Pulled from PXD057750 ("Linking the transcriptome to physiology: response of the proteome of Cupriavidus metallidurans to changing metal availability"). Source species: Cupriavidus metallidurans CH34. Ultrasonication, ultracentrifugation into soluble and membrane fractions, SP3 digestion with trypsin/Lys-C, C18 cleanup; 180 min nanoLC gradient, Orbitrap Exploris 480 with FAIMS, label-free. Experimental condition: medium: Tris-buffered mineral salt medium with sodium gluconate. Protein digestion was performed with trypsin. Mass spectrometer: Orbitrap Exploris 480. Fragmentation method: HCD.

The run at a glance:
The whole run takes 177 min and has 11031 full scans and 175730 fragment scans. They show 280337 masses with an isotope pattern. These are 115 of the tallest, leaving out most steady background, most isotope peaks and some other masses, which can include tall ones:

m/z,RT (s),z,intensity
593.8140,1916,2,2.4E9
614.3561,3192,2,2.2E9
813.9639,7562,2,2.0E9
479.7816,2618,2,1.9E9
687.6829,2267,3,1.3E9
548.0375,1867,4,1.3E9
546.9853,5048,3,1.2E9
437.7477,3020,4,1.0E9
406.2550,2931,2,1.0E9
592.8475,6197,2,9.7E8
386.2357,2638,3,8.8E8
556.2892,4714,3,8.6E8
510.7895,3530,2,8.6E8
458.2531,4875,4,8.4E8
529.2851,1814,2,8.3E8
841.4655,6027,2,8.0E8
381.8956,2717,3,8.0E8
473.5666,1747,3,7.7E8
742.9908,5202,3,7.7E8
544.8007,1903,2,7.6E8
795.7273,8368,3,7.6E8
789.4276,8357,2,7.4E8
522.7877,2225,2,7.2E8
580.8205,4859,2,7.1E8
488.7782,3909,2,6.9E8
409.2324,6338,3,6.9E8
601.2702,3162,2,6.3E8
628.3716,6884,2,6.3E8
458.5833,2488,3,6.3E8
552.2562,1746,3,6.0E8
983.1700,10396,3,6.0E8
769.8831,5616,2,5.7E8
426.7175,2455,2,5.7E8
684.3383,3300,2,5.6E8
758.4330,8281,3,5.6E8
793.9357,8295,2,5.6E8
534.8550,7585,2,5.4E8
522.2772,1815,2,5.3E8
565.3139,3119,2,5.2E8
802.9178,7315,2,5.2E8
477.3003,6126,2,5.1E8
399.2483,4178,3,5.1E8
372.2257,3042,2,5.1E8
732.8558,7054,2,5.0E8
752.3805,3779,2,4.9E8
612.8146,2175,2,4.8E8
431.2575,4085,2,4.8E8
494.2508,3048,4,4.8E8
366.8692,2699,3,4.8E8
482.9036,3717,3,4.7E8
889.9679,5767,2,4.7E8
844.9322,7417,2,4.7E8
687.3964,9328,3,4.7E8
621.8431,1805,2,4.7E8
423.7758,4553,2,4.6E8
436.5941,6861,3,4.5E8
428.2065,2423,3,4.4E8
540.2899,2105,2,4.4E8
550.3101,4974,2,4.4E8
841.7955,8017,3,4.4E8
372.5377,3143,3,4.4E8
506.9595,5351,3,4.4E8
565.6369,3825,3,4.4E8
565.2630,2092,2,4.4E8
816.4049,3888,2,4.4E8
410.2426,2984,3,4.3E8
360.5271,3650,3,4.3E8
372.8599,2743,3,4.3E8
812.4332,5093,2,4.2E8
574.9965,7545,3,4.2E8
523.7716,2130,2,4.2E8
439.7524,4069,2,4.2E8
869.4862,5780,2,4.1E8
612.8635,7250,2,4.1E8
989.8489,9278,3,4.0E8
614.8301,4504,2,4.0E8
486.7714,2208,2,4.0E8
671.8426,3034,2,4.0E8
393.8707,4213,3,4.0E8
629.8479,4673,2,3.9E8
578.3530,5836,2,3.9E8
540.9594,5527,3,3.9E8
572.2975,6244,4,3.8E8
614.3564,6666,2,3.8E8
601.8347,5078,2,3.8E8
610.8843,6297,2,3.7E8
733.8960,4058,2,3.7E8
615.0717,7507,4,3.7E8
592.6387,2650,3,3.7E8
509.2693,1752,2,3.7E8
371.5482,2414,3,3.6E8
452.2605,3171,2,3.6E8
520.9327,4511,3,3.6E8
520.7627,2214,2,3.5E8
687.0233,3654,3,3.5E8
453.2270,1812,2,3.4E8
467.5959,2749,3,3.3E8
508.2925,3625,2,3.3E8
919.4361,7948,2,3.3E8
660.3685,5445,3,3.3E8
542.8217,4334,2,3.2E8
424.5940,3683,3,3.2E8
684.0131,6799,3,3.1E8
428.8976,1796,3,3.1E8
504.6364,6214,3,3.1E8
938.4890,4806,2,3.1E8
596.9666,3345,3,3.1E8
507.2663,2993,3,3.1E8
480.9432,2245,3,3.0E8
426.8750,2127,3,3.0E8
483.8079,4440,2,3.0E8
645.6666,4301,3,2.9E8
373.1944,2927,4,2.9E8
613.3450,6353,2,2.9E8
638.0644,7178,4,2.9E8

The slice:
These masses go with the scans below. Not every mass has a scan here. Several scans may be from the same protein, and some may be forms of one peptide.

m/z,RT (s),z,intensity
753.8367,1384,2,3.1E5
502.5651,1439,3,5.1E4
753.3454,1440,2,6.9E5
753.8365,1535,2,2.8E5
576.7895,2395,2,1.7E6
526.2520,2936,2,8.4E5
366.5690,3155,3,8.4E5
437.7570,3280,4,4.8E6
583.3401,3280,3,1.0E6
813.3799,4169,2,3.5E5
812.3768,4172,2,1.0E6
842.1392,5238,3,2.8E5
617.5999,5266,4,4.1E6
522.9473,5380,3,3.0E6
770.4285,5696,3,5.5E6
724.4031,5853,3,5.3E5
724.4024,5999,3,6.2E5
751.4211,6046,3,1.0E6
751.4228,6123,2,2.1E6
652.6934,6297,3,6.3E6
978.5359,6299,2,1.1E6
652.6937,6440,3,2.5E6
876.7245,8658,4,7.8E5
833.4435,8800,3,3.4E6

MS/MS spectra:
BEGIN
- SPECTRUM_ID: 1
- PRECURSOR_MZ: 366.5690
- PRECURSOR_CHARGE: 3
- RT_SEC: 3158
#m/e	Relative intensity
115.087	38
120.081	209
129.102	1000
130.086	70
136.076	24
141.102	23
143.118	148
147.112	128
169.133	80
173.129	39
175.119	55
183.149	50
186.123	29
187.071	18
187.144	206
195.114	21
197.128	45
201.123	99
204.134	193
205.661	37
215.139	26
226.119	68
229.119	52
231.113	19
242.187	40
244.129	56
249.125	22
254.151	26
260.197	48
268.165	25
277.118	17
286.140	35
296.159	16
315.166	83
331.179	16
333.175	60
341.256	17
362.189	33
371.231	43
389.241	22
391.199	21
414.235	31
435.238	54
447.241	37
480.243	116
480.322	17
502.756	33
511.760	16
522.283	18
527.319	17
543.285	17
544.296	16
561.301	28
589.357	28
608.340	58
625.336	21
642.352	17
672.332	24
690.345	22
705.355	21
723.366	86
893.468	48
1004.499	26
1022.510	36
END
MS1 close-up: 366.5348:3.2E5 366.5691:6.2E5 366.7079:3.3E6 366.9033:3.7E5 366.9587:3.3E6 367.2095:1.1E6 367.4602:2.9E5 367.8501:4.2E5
Sequence: IKPVASLEIK
Confidence: 0.90
Matched peaks:
y1-H2O+	129.102
y1-NH3+	130.086
y1+	147.112
b2+	242.187
y2+	260.197
y3-H2O+	371.231
y3+	389.241
y5+	589.357

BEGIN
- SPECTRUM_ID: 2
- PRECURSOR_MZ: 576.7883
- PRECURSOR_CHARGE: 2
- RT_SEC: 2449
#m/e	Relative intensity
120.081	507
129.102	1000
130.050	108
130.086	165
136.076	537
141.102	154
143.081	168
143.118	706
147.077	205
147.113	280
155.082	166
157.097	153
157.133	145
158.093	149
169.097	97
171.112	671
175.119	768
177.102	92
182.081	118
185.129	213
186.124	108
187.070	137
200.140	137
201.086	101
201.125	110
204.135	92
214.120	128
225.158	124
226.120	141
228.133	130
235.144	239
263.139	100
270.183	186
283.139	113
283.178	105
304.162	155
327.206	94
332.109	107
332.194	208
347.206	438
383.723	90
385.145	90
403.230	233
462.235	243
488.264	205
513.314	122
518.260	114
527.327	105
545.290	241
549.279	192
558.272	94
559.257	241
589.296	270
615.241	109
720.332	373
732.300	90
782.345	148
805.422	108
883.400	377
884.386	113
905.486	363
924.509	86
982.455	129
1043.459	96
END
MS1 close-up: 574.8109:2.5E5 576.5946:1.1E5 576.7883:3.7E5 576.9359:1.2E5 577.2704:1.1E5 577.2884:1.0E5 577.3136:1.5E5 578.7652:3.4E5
Sequence: AVVYMADAGGAK
Confidence: 0.99
Matched peaks:
y1-H2O+	129.102
y1-NH3+	130.086
imm(Y)	136.076
a2+	143.118
y1+	147.113
b2+	171.112
y2-H2O+	200.140
y2-NH3+	201.125
b3+	270.183
y4+	332.194
y5+	403.230
y6+	518.260
y7+	589.296
y8+	720.332
y9+	883.400
y10+	982.455

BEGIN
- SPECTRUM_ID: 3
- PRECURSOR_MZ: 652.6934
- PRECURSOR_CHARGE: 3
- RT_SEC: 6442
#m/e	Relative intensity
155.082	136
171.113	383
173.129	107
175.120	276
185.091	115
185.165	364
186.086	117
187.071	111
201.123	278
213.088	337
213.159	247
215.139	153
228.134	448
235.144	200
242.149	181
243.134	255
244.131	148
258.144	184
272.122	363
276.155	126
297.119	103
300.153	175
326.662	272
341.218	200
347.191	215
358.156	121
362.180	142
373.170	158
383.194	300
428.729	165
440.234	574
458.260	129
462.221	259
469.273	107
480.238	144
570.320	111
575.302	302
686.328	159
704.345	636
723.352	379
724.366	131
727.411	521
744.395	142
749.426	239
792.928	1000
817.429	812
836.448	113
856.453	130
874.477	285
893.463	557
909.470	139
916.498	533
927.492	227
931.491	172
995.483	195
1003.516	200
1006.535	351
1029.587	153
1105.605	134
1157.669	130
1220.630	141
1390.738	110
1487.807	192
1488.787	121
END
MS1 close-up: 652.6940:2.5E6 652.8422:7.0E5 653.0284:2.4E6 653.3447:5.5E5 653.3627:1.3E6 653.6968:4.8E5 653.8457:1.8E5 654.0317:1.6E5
Sequence: VQLQTTQGAIVIELDAEK
Confidence: 0.99
Matched peaks:
b2+	228.134
int(GAI)	242.149
y2-H2O+	258.144
y2+	276.155
int(LDA)	300.153
b3+	341.218
y3+	347.191
y4+	462.221
b4+	469.273
b5+	570.320
y5+	575.302
y6-H2O+	686.328
y6+	704.345
y14++	744.395
y7+	817.429
b8+	856.453
b9-H2O+	909.470
y8+	916.498
b9+	927.492
y9+	1029.587
y14+	1487.807
Probably mixed in: DGVTPPGLDVLGIAPDHQR (3+, m/z 653.01): y1+ 175.120, b3+ 272.122, b4+ 373.170, y3+ 440.234, y6+ 723.352, y8+ 893.463, y9+ 1006.535, y10+ 1105.605, y11+ 1220.630, y13+ 1390.738

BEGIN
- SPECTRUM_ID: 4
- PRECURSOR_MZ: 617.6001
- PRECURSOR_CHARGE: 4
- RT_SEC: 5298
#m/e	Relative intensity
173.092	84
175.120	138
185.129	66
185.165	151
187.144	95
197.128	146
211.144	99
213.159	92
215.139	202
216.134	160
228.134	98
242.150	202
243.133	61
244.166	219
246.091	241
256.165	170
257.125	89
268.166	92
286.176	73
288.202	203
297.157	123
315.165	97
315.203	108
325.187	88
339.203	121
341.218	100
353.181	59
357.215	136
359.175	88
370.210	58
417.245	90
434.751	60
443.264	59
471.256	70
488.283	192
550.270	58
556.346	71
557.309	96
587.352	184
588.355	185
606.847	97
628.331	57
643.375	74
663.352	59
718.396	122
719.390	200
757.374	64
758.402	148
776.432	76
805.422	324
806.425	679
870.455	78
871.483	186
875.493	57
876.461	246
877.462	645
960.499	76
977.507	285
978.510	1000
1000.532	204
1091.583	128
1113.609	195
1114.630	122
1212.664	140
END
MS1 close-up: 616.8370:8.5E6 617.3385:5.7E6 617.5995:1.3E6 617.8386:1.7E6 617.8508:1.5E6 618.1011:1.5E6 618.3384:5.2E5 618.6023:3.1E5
Sequence: SKVQLQTTQGAIVIELDAEKAPK
Confidence: 0.99
Matched peaks:
b2+	216.134
y2+	244.166
b3+	315.203
b8-H2O++	434.751
b4+	443.264
b5+	556.346
y10++	557.309
y11++	606.847
y6+	643.375
b20+++	718.396
y7+	758.402
y8+	871.483
y9+	1000.532
y10+	1113.609
y11+	1212.664
Probably mixed in: AAITASMVAELR (2+, m/z 616.84): y1+ 175.120, b3+ 256.165, y2+ 288.202, b4+ 357.215, y3+ 417.245, y4+ 488.283, y5+ 587.352, y7+ 805.422, y8+ 876.461, y9+ 977.507

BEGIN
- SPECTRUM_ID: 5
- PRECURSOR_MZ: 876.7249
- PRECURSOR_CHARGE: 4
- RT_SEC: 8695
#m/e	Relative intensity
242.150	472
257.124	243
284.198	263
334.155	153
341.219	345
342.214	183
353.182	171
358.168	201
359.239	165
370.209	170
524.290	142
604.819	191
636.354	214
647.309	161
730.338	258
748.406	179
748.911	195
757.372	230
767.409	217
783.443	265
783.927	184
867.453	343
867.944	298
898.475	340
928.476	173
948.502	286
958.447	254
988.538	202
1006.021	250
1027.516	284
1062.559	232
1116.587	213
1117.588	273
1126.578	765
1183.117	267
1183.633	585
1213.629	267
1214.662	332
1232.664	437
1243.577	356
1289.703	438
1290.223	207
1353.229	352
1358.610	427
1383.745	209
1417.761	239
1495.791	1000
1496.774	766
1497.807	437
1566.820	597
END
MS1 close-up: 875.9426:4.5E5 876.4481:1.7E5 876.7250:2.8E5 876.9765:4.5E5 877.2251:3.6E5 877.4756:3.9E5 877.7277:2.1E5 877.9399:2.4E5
Sequence: VQLQTTQGAIVIELDAEKAPK(cam)SVENFLSYVR
Confidence: 0.40
Alternatives: something unlisted - 0.60
Matched peaks:
int(GAI)	242.150
int(QGA)	257.124
int(AIV)	284.198
b3+	341.219
int(QLQ)	370.209
y4+	524.290
y12++	748.406
y12++ isotope	748.911
y6-NH3+	767.409
y13++	783.927
y7+	898.475
y8+	1027.516
y19-H2O++	1117.588
y9+	1126.578
y20++	1183.117
y10+	1213.629
y21++	1232.664
y24++	1353.229
y12+	1495.791
y13+	1566.820

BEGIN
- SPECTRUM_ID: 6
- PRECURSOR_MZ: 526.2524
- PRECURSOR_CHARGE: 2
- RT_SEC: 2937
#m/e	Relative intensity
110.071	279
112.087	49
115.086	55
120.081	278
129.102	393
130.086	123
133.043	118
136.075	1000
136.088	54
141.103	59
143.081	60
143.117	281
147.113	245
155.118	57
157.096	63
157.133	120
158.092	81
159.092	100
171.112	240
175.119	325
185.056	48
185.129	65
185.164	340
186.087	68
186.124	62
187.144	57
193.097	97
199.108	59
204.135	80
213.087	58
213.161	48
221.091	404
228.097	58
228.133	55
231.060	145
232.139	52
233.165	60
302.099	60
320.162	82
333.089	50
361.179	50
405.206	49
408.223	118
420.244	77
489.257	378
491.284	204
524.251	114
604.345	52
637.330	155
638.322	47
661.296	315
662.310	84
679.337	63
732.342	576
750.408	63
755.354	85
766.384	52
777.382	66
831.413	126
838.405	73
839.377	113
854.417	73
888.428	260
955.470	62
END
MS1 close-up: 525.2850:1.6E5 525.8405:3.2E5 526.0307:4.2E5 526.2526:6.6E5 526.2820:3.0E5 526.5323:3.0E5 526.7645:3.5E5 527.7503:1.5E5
Sequence: YGVAGDWAGR
Confidence: 0.99
Matched peaks:
imm(R-NH3)	112.087
int(GV-CO)	129.102
imm(Y)	136.075
int(VA-CO)	143.117
int(GV)	157.096
y1-NH3+	158.092
imm(W)	159.092
int(VA)	171.112
y1+	175.119
a2+	193.097
b2+	221.091
int(GVA)	228.133
y2+	232.139
b3+	320.162
y4+	489.257
y6+	661.296
y7+	732.342
y8+	831.413
y9+	888.428

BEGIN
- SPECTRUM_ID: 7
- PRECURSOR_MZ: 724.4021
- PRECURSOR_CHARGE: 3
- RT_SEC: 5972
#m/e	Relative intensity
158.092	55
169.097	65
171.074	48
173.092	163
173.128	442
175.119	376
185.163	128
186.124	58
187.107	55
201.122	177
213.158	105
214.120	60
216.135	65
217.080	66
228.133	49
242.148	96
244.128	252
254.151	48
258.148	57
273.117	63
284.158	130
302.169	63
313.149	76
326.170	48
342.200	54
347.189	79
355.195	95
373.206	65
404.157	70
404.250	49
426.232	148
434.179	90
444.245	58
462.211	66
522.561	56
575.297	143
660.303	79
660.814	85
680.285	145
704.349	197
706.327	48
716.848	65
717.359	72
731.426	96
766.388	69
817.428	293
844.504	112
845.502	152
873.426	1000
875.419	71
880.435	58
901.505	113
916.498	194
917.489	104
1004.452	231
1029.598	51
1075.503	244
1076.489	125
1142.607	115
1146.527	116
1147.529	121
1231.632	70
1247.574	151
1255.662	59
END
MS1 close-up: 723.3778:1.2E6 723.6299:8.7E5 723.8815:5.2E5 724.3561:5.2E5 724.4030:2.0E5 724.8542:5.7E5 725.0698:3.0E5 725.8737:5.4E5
Compared with scan 3, this peptide measures about 215.13 Da heavier. The peaks in common include that scan's y3+, y4+, y5+, y6+, y7+, y8+ and y9+. Moved by the same mass: scan 3's b9+ to 1142.607 (b11+ here).
Sequence: SKVQLQTTQGAIVIELDAEK
Confidence: 0.90
Matched peaks:
b2+	216.135
y2-H2O+	258.148
y3+	347.189
b4-NH3+	426.232
y4+	462.211
y5+	575.297
y6+	704.349
y7+	817.428
y8+	916.498
y9+	1029.598
b11+	1142.607

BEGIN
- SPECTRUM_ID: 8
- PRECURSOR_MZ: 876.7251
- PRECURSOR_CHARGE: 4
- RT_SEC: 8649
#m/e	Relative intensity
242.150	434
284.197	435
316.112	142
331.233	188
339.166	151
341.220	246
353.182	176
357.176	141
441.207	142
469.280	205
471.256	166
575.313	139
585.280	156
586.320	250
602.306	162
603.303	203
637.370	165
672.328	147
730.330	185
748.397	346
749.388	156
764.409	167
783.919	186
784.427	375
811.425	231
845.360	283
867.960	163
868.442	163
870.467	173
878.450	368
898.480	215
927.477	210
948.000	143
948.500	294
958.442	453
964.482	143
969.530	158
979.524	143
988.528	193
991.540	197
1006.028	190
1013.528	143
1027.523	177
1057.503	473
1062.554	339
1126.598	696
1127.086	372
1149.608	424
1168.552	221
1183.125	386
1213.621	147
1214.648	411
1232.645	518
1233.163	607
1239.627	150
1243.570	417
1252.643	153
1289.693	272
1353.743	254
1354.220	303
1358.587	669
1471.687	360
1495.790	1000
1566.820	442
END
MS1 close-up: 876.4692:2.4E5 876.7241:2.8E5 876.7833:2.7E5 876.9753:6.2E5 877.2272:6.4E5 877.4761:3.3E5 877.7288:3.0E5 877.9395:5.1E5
Sequence: VQLQTTQGAIVIELDAEKAPK(cam)SVENFLSYVR
Confidence: 0.40
Alternatives: something unlisted - 0.60
Matched peaks:
int(GAI)	242.150
int(AIV)	284.197
int(DAE)	316.112
b3+	341.220
b4+	469.280
int(QLQT)	471.256
y5+	637.370
y12++	748.397
y13++	783.919
y6+	784.427
y7+	898.480
b9+	927.477
y16++	948.000
y16++ isotope	948.500
b18++	969.530
y8+	1027.523
y9+	1126.598
y20++	1183.125
y10+	1213.621
y21++	1232.645
y12+	1495.790
y13+	1566.820

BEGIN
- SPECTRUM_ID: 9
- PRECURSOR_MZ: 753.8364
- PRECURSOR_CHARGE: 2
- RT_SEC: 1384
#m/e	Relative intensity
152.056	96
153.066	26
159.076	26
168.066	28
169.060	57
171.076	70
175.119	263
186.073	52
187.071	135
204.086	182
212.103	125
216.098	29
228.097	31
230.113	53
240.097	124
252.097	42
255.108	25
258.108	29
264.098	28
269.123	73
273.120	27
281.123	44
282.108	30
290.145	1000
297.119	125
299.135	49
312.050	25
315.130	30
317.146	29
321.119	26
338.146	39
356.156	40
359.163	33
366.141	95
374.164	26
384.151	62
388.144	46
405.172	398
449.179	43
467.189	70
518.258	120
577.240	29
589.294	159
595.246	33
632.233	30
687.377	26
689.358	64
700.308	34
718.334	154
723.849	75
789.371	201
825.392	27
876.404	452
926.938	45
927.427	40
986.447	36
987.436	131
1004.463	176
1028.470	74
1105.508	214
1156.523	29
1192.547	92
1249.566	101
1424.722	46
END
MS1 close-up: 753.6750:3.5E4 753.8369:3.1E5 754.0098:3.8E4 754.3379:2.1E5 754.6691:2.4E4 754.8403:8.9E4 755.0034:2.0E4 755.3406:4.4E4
Sequence: EGAGSTQSAEAIN(deam)DR
Confidence: 0.99
Matched peaks:
a2+	159.076
b2-H2O+	169.060
y1+	175.119
b2+	187.071
int(QS)	216.098
a3+	230.113
b3-H2O+	240.097
b3+	258.108
y2-NH3+	273.120
y2+	290.145
b4-H2O+	297.119
int(STQ-H2O)	299.135
b4+	315.130
int(STQ)	317.146
int(GSTQ)	374.164
b5-H2O+	384.151
y3-NH3+	388.144
y3+	405.172
y4+	518.258
y5+	589.294
y6+	718.334
y7+	789.371
y8+	876.404
y9-H2O+	986.447
y9-NH3+	987.436
y9+	1004.463
y10+	1105.508
y11+	1192.547
y12+	1249.566

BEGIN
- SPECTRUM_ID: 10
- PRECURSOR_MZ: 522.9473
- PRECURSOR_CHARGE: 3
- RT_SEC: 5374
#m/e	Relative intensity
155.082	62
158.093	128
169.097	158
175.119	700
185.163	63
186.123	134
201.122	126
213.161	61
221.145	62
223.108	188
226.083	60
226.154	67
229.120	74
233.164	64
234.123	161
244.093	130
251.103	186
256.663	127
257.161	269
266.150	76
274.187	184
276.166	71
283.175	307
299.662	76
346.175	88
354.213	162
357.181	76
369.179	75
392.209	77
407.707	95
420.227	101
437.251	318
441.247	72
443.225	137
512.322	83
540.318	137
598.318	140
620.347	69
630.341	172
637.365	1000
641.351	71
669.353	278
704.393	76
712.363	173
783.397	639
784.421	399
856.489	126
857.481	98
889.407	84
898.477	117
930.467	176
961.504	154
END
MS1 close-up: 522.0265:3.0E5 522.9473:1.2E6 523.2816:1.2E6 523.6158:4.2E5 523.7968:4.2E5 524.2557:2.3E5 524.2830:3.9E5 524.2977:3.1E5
Sequence: APK(cam)SVENFLSYVR
Confidence: 0.40
Alternatives: (cam)-APKSVENFLSYVR - 0.30; something unlisted - 0.30
Too few site-determining ions to place the modification firmly.
Matched peaks (first sequence):
y1-NH3+	158.093
b2+	169.097
y1+	175.119
int(LS)	201.122
int(SY-CO)	223.108
int(EN-H2O)	226.083
int(VE)	229.120
int(EN)	244.093
int(SY)	251.103
y2-NH3+	257.161
y2+	274.187
int(PK(cam))	283.175
b3+	354.213
b7++	392.209
y3-NH3+	420.227
y3+	437.251
b4+	441.247
a5+	512.322
b5+	540.318
y10-H2O++	598.318
y5-NH3+	620.347
y5+	637.365
b6+	669.353
int(PK(cam)SVEN)	712.363
b7+	783.397
y7+	898.477
b8+	930.467

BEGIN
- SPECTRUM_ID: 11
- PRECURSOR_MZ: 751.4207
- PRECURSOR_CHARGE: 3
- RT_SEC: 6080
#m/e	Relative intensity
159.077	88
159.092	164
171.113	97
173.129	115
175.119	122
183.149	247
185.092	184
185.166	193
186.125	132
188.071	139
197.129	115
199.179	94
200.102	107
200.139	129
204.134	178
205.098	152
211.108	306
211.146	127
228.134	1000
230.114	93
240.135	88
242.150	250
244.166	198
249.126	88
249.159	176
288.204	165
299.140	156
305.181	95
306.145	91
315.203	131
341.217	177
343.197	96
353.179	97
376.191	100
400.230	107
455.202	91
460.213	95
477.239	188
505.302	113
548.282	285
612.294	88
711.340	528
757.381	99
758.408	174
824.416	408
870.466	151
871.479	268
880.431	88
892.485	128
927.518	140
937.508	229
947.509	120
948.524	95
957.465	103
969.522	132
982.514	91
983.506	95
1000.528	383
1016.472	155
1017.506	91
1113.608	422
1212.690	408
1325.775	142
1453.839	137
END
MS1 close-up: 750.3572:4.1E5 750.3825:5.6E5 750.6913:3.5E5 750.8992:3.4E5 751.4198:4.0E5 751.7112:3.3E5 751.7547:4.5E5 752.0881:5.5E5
Against scan 4, this peptide measures about 215.13 Da lighter. Recurring here: that scan's y2+, y7+, y8+, y9+, y10+ and y11+. Shifted by that mass: scan 4's b4+ to 228.134 (b2+ here), b5+ to 341.217 (b3+ here).
Sequence: VQLQTTQGAIVIELDAEKAPK
Confidence: 0.99
Matched peaks:
a2+	200.139
b2-NH3+	211.108
b2+	228.134
int(GAI)	242.150
y2+	244.166
y3+	315.203
b3+	341.217
int(LQT)	343.197
y7+	758.408
y8+	871.479
y17++	892.485
y18-H2O++	947.509
b18++	969.522
y9-H2O+	982.514
y9-NH3+	983.506
y9+	1000.528
y10+	1113.608
y11+	1212.690
y12+	1325.775
y14+	1453.839

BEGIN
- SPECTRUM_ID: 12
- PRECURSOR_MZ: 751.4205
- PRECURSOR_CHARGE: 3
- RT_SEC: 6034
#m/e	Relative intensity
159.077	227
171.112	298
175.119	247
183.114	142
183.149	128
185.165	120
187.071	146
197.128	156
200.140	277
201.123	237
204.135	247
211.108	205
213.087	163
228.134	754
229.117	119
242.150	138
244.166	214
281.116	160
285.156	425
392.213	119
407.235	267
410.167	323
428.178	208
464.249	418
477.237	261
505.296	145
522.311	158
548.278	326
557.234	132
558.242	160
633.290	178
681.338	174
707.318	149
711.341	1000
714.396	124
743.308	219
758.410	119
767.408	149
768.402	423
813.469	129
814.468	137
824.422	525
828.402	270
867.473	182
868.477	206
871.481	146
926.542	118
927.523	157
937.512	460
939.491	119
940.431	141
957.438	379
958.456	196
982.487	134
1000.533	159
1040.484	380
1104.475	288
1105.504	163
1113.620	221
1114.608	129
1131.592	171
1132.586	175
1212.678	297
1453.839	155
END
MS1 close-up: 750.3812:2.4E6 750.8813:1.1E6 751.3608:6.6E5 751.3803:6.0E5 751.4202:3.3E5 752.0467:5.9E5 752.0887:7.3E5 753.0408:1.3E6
Same precursor as scan 11. Recurring here: that scan's b2+, y2+, y7+, y8+, y9+, y10+, y11+ and y14+.
Sequence: VQLQTTQGAIVIELDAEKAPK
Confidence: 0.90
Matched peaks:
a2+	200.140
b2-NH3+	211.108
b2+	228.134
y2+	244.166
y7+	758.410
y8+	871.481
y9+	1000.533
y10+	1113.620
y11+	1212.678
y14+	1453.839

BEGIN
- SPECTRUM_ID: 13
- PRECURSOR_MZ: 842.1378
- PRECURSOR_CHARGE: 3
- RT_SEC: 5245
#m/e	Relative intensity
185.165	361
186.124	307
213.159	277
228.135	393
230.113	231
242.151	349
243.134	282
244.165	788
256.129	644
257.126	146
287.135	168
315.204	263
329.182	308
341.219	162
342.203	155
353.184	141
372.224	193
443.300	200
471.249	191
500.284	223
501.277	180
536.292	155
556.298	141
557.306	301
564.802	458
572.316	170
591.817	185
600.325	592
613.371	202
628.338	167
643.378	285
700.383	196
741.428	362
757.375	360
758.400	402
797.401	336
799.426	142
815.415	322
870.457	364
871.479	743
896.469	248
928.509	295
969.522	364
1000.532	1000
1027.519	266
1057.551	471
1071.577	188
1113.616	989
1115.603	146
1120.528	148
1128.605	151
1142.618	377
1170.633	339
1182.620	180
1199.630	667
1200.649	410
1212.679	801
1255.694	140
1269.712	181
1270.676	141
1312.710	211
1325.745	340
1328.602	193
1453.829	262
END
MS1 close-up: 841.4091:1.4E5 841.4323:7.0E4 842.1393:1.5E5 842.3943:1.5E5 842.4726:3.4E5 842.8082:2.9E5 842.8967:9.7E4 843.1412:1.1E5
Relative to scan 4, the neutral mass is about 57.02 Da heavier. Recurring here: that scan's y2+, y6+, y7+, y8+, y9+, y10+, y10++ and y11+. Moved by the same mass: that scan's b3+ to 372.224, b4+ to 500.284, b5+ to 613.371.
Sequence: SK(cam)VQLQTTQGAIVIELDAEKAPK
Confidence: 0.70
Alternatives: something unlisted - 0.30
Matched peaks:
int(IV-CO)	185.165
int(IV)	213.159
int(VQ)	228.135
int(QT)	230.113
int(QL)	242.151
int(IE)	243.134
y2+	244.165
b2-NH3+	256.129
int(QGA)	257.126
int(TQG)	287.135
y3+	315.204
int(AEK)	329.182
int(VQL)	341.219
int(VIE)	342.203
b3+	372.224
y4+	443.300
b4+	500.284
b9++	536.292
b10-NH3++	556.298
y10++	557.306
b10++	564.802
b11-NH3++	591.817
b11++	600.325
b5+	613.371
y6+	643.378
b6+	741.428
y7+	758.400
y8+	871.479
y9+	1000.532
b9+	1071.577
y10+	1113.616
b10+	1128.605
b11-NH3+	1182.620
b11+	1199.630
y11+	1212.679
b12+	1312.710
y12+	1325.745
y14+	1453.829

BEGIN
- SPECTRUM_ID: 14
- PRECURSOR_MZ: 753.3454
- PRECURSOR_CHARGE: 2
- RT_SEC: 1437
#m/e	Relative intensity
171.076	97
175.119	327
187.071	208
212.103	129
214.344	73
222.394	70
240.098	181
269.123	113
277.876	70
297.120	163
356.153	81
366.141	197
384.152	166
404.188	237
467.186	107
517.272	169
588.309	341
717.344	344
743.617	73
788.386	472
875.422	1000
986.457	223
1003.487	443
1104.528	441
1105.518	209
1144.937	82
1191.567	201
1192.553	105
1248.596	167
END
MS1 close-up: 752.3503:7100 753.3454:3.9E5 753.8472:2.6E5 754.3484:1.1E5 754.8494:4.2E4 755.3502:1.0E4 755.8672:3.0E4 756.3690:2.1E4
Relative to scan 9, the neutral mass is about 0.98 Da lighter. The peaks in common include scan 9's b2+ and y1+. Shifted by that mass: that scan's y3+ to 404.188, y4+ to 517.272, y5+ to 588.309, y6+ to 717.344, y7+ to 788.386.
Sequence: EGAGSTQSAEAINDR
Confidence: 0.99
Matched peaks:
y1+	175.119
b2+	187.071
b3-H2O+	240.098
b4-H2O+	297.120
b5-H2O+	384.152
y3+	404.188
y4+	517.272
y5+	588.309
y6+	717.344
y7+	788.386
y8+	875.422
y9-NH3+	986.457
y9+	1003.487
y10+	1104.528
y11+	1191.567
y12+	1248.596

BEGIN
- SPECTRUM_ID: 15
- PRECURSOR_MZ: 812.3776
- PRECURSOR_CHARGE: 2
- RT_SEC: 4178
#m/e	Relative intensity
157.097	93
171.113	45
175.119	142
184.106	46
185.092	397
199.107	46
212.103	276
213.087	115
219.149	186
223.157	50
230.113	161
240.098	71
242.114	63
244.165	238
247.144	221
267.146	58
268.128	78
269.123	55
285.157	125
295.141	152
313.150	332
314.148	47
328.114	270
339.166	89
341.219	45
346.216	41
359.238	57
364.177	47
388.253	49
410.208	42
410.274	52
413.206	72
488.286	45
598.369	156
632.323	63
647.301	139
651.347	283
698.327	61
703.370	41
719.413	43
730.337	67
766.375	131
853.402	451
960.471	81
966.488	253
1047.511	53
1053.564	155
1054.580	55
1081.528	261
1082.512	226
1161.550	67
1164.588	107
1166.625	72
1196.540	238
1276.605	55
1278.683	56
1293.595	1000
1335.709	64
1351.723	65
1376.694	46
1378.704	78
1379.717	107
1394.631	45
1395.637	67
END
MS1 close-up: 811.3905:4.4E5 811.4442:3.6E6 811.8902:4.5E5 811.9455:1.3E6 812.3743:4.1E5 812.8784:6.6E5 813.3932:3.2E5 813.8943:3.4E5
Sequence: AGTTPDDLSDYELAR
Confidence: 0.99
Matched peaks:
int(TP-CO)	171.113
y1+	175.119
int(PD-CO)	185.092
int(TP)	199.107
b3-H2O+	212.103
int(PD)	213.087
b3+	230.113
b4-H2O+	313.150
int(PDD)	328.114
y3+	359.238
b5-H2O+	410.208
y4+	488.286
y11++	647.301
y5+	651.347
y6+	766.375
y7+	853.402
y8+	966.488
y9+	1081.528
y10+	1196.540
y11+	1293.595
y12+	1394.631
y12+ isotope	1395.637

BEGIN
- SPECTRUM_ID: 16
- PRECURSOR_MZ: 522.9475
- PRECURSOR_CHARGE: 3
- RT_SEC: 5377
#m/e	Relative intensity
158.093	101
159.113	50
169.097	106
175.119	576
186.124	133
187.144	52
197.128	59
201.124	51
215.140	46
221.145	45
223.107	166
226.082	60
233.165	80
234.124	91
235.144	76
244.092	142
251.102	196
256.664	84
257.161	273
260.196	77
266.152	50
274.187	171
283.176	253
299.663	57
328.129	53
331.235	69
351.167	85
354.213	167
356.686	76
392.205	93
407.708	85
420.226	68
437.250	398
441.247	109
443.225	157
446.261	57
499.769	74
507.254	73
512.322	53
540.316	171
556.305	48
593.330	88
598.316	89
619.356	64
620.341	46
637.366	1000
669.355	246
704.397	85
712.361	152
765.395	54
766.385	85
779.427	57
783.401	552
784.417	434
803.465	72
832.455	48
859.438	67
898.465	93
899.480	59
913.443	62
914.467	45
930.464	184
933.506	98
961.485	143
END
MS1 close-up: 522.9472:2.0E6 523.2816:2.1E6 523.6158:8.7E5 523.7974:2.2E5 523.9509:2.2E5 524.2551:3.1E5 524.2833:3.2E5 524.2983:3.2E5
Sequence: APK(cam)SVENFLSYVR
Confidence: 0.55
Alternatives: (cam)-APKSVENFLSYVR - 0.15; something unlisted - 0.30
Too few site-determining ions to place the modification firmly.
Matched peaks (first sequence):
y1-NH3+	158.093
b2+	169.097
y1+	175.119
int(LS)	201.124
int(SY-CO)	223.107
int(EN-H2O)	226.082
int(EN)	244.092
int(SY)	251.102
y2-NH3+	257.161
y2+	274.187
int(PK(cam))	283.176
b3+	354.213
b7++	392.205
y3-NH3+	420.226
y3+	437.250
b4+	441.247
y4-NH3+	507.254
a5+	512.322
b5+	540.316
y10-H2O++	598.316
y5-H2O+	619.356
y5-NH3+	620.341
y5+	637.366
b6+	669.355
int(PK(cam)SVEN)	712.361
b7-H2O+	765.395
b7+	783.401
b8-NH3+	913.443
b8+	930.464

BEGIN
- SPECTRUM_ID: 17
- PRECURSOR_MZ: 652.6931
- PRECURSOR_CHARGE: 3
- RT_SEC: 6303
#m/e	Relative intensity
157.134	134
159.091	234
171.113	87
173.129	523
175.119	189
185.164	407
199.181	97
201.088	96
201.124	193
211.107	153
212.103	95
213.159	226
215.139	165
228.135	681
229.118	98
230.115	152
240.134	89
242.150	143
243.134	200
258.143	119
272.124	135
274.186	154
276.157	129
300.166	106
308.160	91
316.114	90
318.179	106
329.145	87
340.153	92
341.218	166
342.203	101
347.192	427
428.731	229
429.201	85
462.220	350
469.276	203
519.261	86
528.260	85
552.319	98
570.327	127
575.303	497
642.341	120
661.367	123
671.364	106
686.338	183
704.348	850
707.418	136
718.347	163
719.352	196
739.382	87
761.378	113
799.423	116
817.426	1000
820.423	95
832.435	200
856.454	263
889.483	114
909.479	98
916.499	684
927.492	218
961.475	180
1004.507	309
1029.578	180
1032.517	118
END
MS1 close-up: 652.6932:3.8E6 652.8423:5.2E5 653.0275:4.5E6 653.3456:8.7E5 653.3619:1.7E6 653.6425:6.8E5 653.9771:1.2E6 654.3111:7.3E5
Same precursor as scan 3, but 2 min earlier. Shared peaks include scan 3's y2+, y3+, y4+, y5+, y6+, y7+, y8+ and y9+.
Sequence: VQLQTTQGAIVIELDAEK
Confidence: 0.99
Matched peaks:
int(IV-CO)	185.164
int(AE)	201.088
int(LD-CO)	201.124
b2-NH3+	211.107
int(QT-H2O)	212.103
int(IV)	213.159
int(IE-CO)	215.139
b2+	228.135
int(LD)	229.118
int(QT)	230.115
int(QL)	242.150
int(IE)	243.134
y2-H2O+	258.143
y2+	276.157
int(DAE)	316.114
b3+	341.218
int(VIE)	342.203
y3+	347.192
int(ELDA)	429.201
y4+	462.220
b4+	469.276
b5-H2O+	552.319
b5+	570.327
y5+	575.303
b6+	671.364
y6-H2O+	686.338
y6+	704.348
b7+	799.423
y7+	817.426
b8+	856.454
b9-H2O+	909.479
y8+	916.499
b9+	927.492
y9+	1029.578

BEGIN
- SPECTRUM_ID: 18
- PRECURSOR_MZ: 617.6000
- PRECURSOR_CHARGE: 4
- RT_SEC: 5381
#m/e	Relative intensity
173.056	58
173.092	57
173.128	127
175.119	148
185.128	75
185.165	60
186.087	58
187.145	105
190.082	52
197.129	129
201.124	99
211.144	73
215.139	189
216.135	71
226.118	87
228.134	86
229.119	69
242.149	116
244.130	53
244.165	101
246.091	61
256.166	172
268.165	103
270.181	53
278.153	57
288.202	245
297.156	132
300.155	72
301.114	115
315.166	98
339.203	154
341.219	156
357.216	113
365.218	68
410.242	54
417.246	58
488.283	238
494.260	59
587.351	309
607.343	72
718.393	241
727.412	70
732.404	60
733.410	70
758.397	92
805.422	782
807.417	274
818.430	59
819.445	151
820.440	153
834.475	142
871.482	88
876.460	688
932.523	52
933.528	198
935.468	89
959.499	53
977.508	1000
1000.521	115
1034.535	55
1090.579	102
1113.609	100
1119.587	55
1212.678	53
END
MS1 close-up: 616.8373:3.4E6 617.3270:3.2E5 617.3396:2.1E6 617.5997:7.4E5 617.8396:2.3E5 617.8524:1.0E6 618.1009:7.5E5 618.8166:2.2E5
The same precursor as scan 4. Recurring here: scan 4's b2+, b20+++, y2+, y7+, y8+, y9+, y10+ and y11+.
Sequence: SKVQLQTTQGAIVIELDAEKAPK
Confidence: 0.90
Matched peaks:
b2+	216.135
y2+	244.165
b20+++	718.393
y14++	727.412
y7+	758.397
y8+	871.482
y9+	1000.521
y10+	1113.609
y11+	1212.678
Probably mixed in: AAITASMVAELR (2+, m/z 616.84): y1+ 175.119, b3+ 256.166, y2+ 288.202, y3+ 417.246, y4+ 488.283, y5+ 587.351, y7+ 805.422, y8+ 876.460, y9+ 977.508, y10+ 1090.579

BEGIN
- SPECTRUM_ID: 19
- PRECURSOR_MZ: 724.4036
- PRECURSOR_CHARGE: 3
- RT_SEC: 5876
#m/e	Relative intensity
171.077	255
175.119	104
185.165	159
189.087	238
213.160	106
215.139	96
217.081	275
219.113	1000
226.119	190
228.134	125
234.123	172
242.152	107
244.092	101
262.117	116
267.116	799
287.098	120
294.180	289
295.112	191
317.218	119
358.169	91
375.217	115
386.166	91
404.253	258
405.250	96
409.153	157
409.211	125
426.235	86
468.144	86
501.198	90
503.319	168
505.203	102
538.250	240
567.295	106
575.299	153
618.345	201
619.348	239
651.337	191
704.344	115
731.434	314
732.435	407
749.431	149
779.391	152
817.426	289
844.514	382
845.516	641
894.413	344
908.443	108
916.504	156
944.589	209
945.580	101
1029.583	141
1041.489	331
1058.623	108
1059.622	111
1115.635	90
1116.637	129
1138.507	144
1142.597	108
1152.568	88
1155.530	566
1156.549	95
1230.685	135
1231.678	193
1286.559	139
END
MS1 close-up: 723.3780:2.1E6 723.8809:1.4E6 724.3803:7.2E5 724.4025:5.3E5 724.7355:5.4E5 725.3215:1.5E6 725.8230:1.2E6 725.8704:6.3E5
Same precursor as scan 7, but 2 min earlier. Shared peaks include scan 7's b11+, y5+, y6+, y7+, y8+ and y9+.
Sequence: SKVQLQTTQGAIVIELDAEK
Confidence: 0.90
Matched peaks:
y7++	409.211
b4-NH3+	426.235
y5+	575.299
b12-H2O++	619.348
y6+	704.344
y7+	817.426
y8+	916.504
y9+	1029.583
b11+	1142.597
Probably mixed in: YMNFDQIEDFK (2+, m/z 725.32): y2+ 294.180, b2+ 295.112, b3+ 409.153, y4+ 538.250, y6+ 779.391, y7+ 894.413, y8+ 1041.489, y9+ 1155.530, y10+ 1286.559

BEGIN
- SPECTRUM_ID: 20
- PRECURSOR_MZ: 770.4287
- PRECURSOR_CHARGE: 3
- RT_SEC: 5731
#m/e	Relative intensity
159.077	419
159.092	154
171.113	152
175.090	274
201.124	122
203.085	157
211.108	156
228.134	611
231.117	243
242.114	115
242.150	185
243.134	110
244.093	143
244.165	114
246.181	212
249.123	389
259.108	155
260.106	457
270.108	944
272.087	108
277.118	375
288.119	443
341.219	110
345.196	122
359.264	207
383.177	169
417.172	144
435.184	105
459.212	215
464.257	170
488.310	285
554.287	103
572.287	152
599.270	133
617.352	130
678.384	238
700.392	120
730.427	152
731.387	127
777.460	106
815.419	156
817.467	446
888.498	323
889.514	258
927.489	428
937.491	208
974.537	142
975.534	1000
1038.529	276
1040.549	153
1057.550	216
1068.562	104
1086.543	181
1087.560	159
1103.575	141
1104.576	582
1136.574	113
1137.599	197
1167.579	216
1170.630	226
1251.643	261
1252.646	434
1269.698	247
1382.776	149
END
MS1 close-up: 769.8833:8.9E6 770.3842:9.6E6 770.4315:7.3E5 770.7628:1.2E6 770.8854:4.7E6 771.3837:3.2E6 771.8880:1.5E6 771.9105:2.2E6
Sequence: VQLQTTQGAIVIELDAEK(cam)APK
Confidence: 0.35
Alternatives: something unlisted - 0.65
Matched peaks:
b2-NH3+	211.108
b2+	228.134
y4-NH3++	242.150
y2+	244.165
b3+	341.219
y6+	700.392
y7+	815.419
b9+	927.489
y9+	1057.550
y10+	1170.630
y11+	1269.698
y12+	1382.776

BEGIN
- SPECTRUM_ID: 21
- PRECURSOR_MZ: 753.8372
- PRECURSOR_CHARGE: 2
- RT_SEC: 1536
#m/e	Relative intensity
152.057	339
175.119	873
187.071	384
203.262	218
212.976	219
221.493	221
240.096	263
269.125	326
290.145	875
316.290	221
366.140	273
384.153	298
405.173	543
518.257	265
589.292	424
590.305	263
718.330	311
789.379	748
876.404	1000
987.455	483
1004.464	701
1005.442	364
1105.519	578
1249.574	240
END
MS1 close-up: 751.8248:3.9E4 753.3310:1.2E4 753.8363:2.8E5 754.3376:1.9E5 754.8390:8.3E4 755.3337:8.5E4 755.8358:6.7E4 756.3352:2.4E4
Same precursor as scan 9, but 3 min later. The peaks in common include that scan's y4+, y5+, y6+, y7+, y8+, y9+, y10+ and y12+.
Sequence: EGAGSTQSAEAIN(deam)DR
Confidence: 0.99
Matched peaks:
y1+	175.119
b2+	187.071
b3-H2O+	240.096
y2+	290.145
b5-H2O+	384.153
y3+	405.173
y4+	518.257
y5+	589.292
y6+	718.330
y7+	789.379
y8+	876.404
y9+	1004.464
y10+	1105.519
y12+	1249.574

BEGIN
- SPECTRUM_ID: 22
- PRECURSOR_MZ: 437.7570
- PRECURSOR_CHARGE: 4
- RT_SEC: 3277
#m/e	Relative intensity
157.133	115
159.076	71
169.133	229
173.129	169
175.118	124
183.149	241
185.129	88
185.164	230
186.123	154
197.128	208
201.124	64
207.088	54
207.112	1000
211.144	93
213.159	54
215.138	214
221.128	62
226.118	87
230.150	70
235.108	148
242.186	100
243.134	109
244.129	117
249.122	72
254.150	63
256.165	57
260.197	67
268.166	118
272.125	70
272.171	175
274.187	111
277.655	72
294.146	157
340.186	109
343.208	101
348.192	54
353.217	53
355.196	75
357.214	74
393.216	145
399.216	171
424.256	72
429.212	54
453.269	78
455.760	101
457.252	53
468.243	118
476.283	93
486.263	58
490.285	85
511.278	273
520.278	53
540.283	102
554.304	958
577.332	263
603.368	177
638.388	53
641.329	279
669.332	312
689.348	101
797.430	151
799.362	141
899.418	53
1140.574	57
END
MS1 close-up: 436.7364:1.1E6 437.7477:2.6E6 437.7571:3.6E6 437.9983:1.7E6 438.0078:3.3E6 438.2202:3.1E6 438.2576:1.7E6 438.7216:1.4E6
Sequence: IKPVASLEIKDPNAPR
Confidence: 0.99
Matched peaks:
y1+	175.118
b4-NH3++	211.144
b2+	242.186
int(PVA)	268.166
y2+	272.171
y5++	277.655
y3+	343.208
int(PVAS)	355.196
int(IKD)	357.214
y7++	399.216
y8++	455.760
y4+	457.252
y9-H2O++	511.278
y9++	520.278
y5+	554.304
y6+	669.332
y7+	797.430

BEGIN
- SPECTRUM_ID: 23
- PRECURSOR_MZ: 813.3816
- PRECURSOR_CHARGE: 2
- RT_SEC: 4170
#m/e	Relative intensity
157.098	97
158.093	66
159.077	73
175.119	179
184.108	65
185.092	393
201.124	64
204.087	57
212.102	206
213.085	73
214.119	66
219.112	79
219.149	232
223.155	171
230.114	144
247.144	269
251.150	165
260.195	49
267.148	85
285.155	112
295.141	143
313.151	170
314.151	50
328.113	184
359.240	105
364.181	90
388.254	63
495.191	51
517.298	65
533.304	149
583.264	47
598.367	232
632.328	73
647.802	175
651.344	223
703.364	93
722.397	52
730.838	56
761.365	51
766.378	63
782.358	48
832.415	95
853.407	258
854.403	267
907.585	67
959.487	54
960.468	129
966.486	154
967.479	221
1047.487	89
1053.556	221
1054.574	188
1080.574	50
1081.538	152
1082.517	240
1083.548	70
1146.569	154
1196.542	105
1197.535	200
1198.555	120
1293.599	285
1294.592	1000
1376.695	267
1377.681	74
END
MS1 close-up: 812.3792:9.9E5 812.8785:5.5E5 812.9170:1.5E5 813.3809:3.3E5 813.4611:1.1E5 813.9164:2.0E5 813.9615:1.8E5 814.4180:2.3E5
Sequence: AGTTPDDLSDYELAR with an M+2 precursor
Confidence: 0.99
Matched peaks:
y1-NH3+	158.093
y1+	175.119
b3-H2O+	212.102
b3+	230.114
b4-H2O+	313.151
int(PDD)	328.113
y3+	359.240
y5+	651.344
y6+	766.378
y7+	853.407
y7+ isotope	854.403
y8+	966.486
y10+	1196.542
y10+ isotope	1197.535
y11+	1293.599
y11+ isotope	1294.592

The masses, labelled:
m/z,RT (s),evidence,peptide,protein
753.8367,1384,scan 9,EGAGSTQSAEAIN(deam)DR,Cytochrome c family protein (Q1LHN1)
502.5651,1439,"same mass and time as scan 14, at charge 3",EGAGSTQSAEAINDR,Cytochrome c family protein (Q1LHN1)
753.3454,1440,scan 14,EGAGSTQSAEAINDR,Cytochrome c family protein (Q1LHN1)
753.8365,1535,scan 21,EGAGSTQSAEAIN(deam)DR,Cytochrome c family protein (Q1LHN1)
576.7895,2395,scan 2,AVVYMADAGGAK,Cytochrome c family protein (Q1LHN1)
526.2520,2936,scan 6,YGVAGDWAGR,Cytochrome c family protein (Q1LHN1)
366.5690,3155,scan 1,IKPVASLEIK,Cytochrome c family protein (Q1LHN1)
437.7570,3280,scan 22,IKPVASLEIKDPNAPR,Cytochrome c family protein (Q1LHN1)
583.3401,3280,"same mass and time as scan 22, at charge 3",IKPVASLEIKDPNAPR,Cytochrome c family protein (Q1LHN1)
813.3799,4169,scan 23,AGTTPDDLSDYELAR with an M+2 precursor,Cytochrome c family protein (Q1LHN1)
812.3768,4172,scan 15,AGTTPDDLSDYELAR,Cytochrome c family protein (Q1LHN1)
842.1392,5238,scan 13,SK(cam)VQLQTTQGAIVIELDAEKAPK (uncertain),"ppiB, if the peptide is right"
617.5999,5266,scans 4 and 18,SKVQLQTTQGAIVIELDAEKAPK,ppiB
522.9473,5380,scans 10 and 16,APK(cam)SVENFLSYVR (uncertain),"ppiB, if the peptide is right"
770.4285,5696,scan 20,VQLQTTQGAIVIELDAEK(cam)APK (only a guess),"ppiB, if the peptide is right"
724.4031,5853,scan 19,SKVQLQTTQGAIVIELDAEK,ppiB
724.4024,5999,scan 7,SKVQLQTTQGAIVIELDAEK,ppiB
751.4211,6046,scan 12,VQLQTTQGAIVIELDAEKAPK,ppiB
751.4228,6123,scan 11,VQLQTTQGAIVIELDAEKAPK,ppiB
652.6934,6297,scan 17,VQLQTTQGAIVIELDAEK,ppiB
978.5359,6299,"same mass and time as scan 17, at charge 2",VQLQTTQGAIVIELDAEK,ppiB
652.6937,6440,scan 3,VQLQTTQGAIVIELDAEK,ppiB
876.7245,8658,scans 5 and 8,VQLQTTQGAIVIELDAEKAPK(cam)SVENFLSYVR (only a guess),"ppiB, if the peptide is right"
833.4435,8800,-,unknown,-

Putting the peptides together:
- Scans 1, 2, 6, 9, 14, 15, 21, 22 and 23: 6 peptides of Cytochrome c family protein (Rmet_3473, Q1LHN1). These scans cover residues 49-79, 106-115 and 138-164 of its 294 residues.
- Scans 3, 4, 7, 11, 12, 17, 18 and 19: 4 peptides of Peptidyl-prolyl cis-trans isomerase (ppiB, Q1LPF8). These scans cover residues 2-24 of its 166 residues. Scans 5, 8, 10, 13, 16 and 20 may belong here too.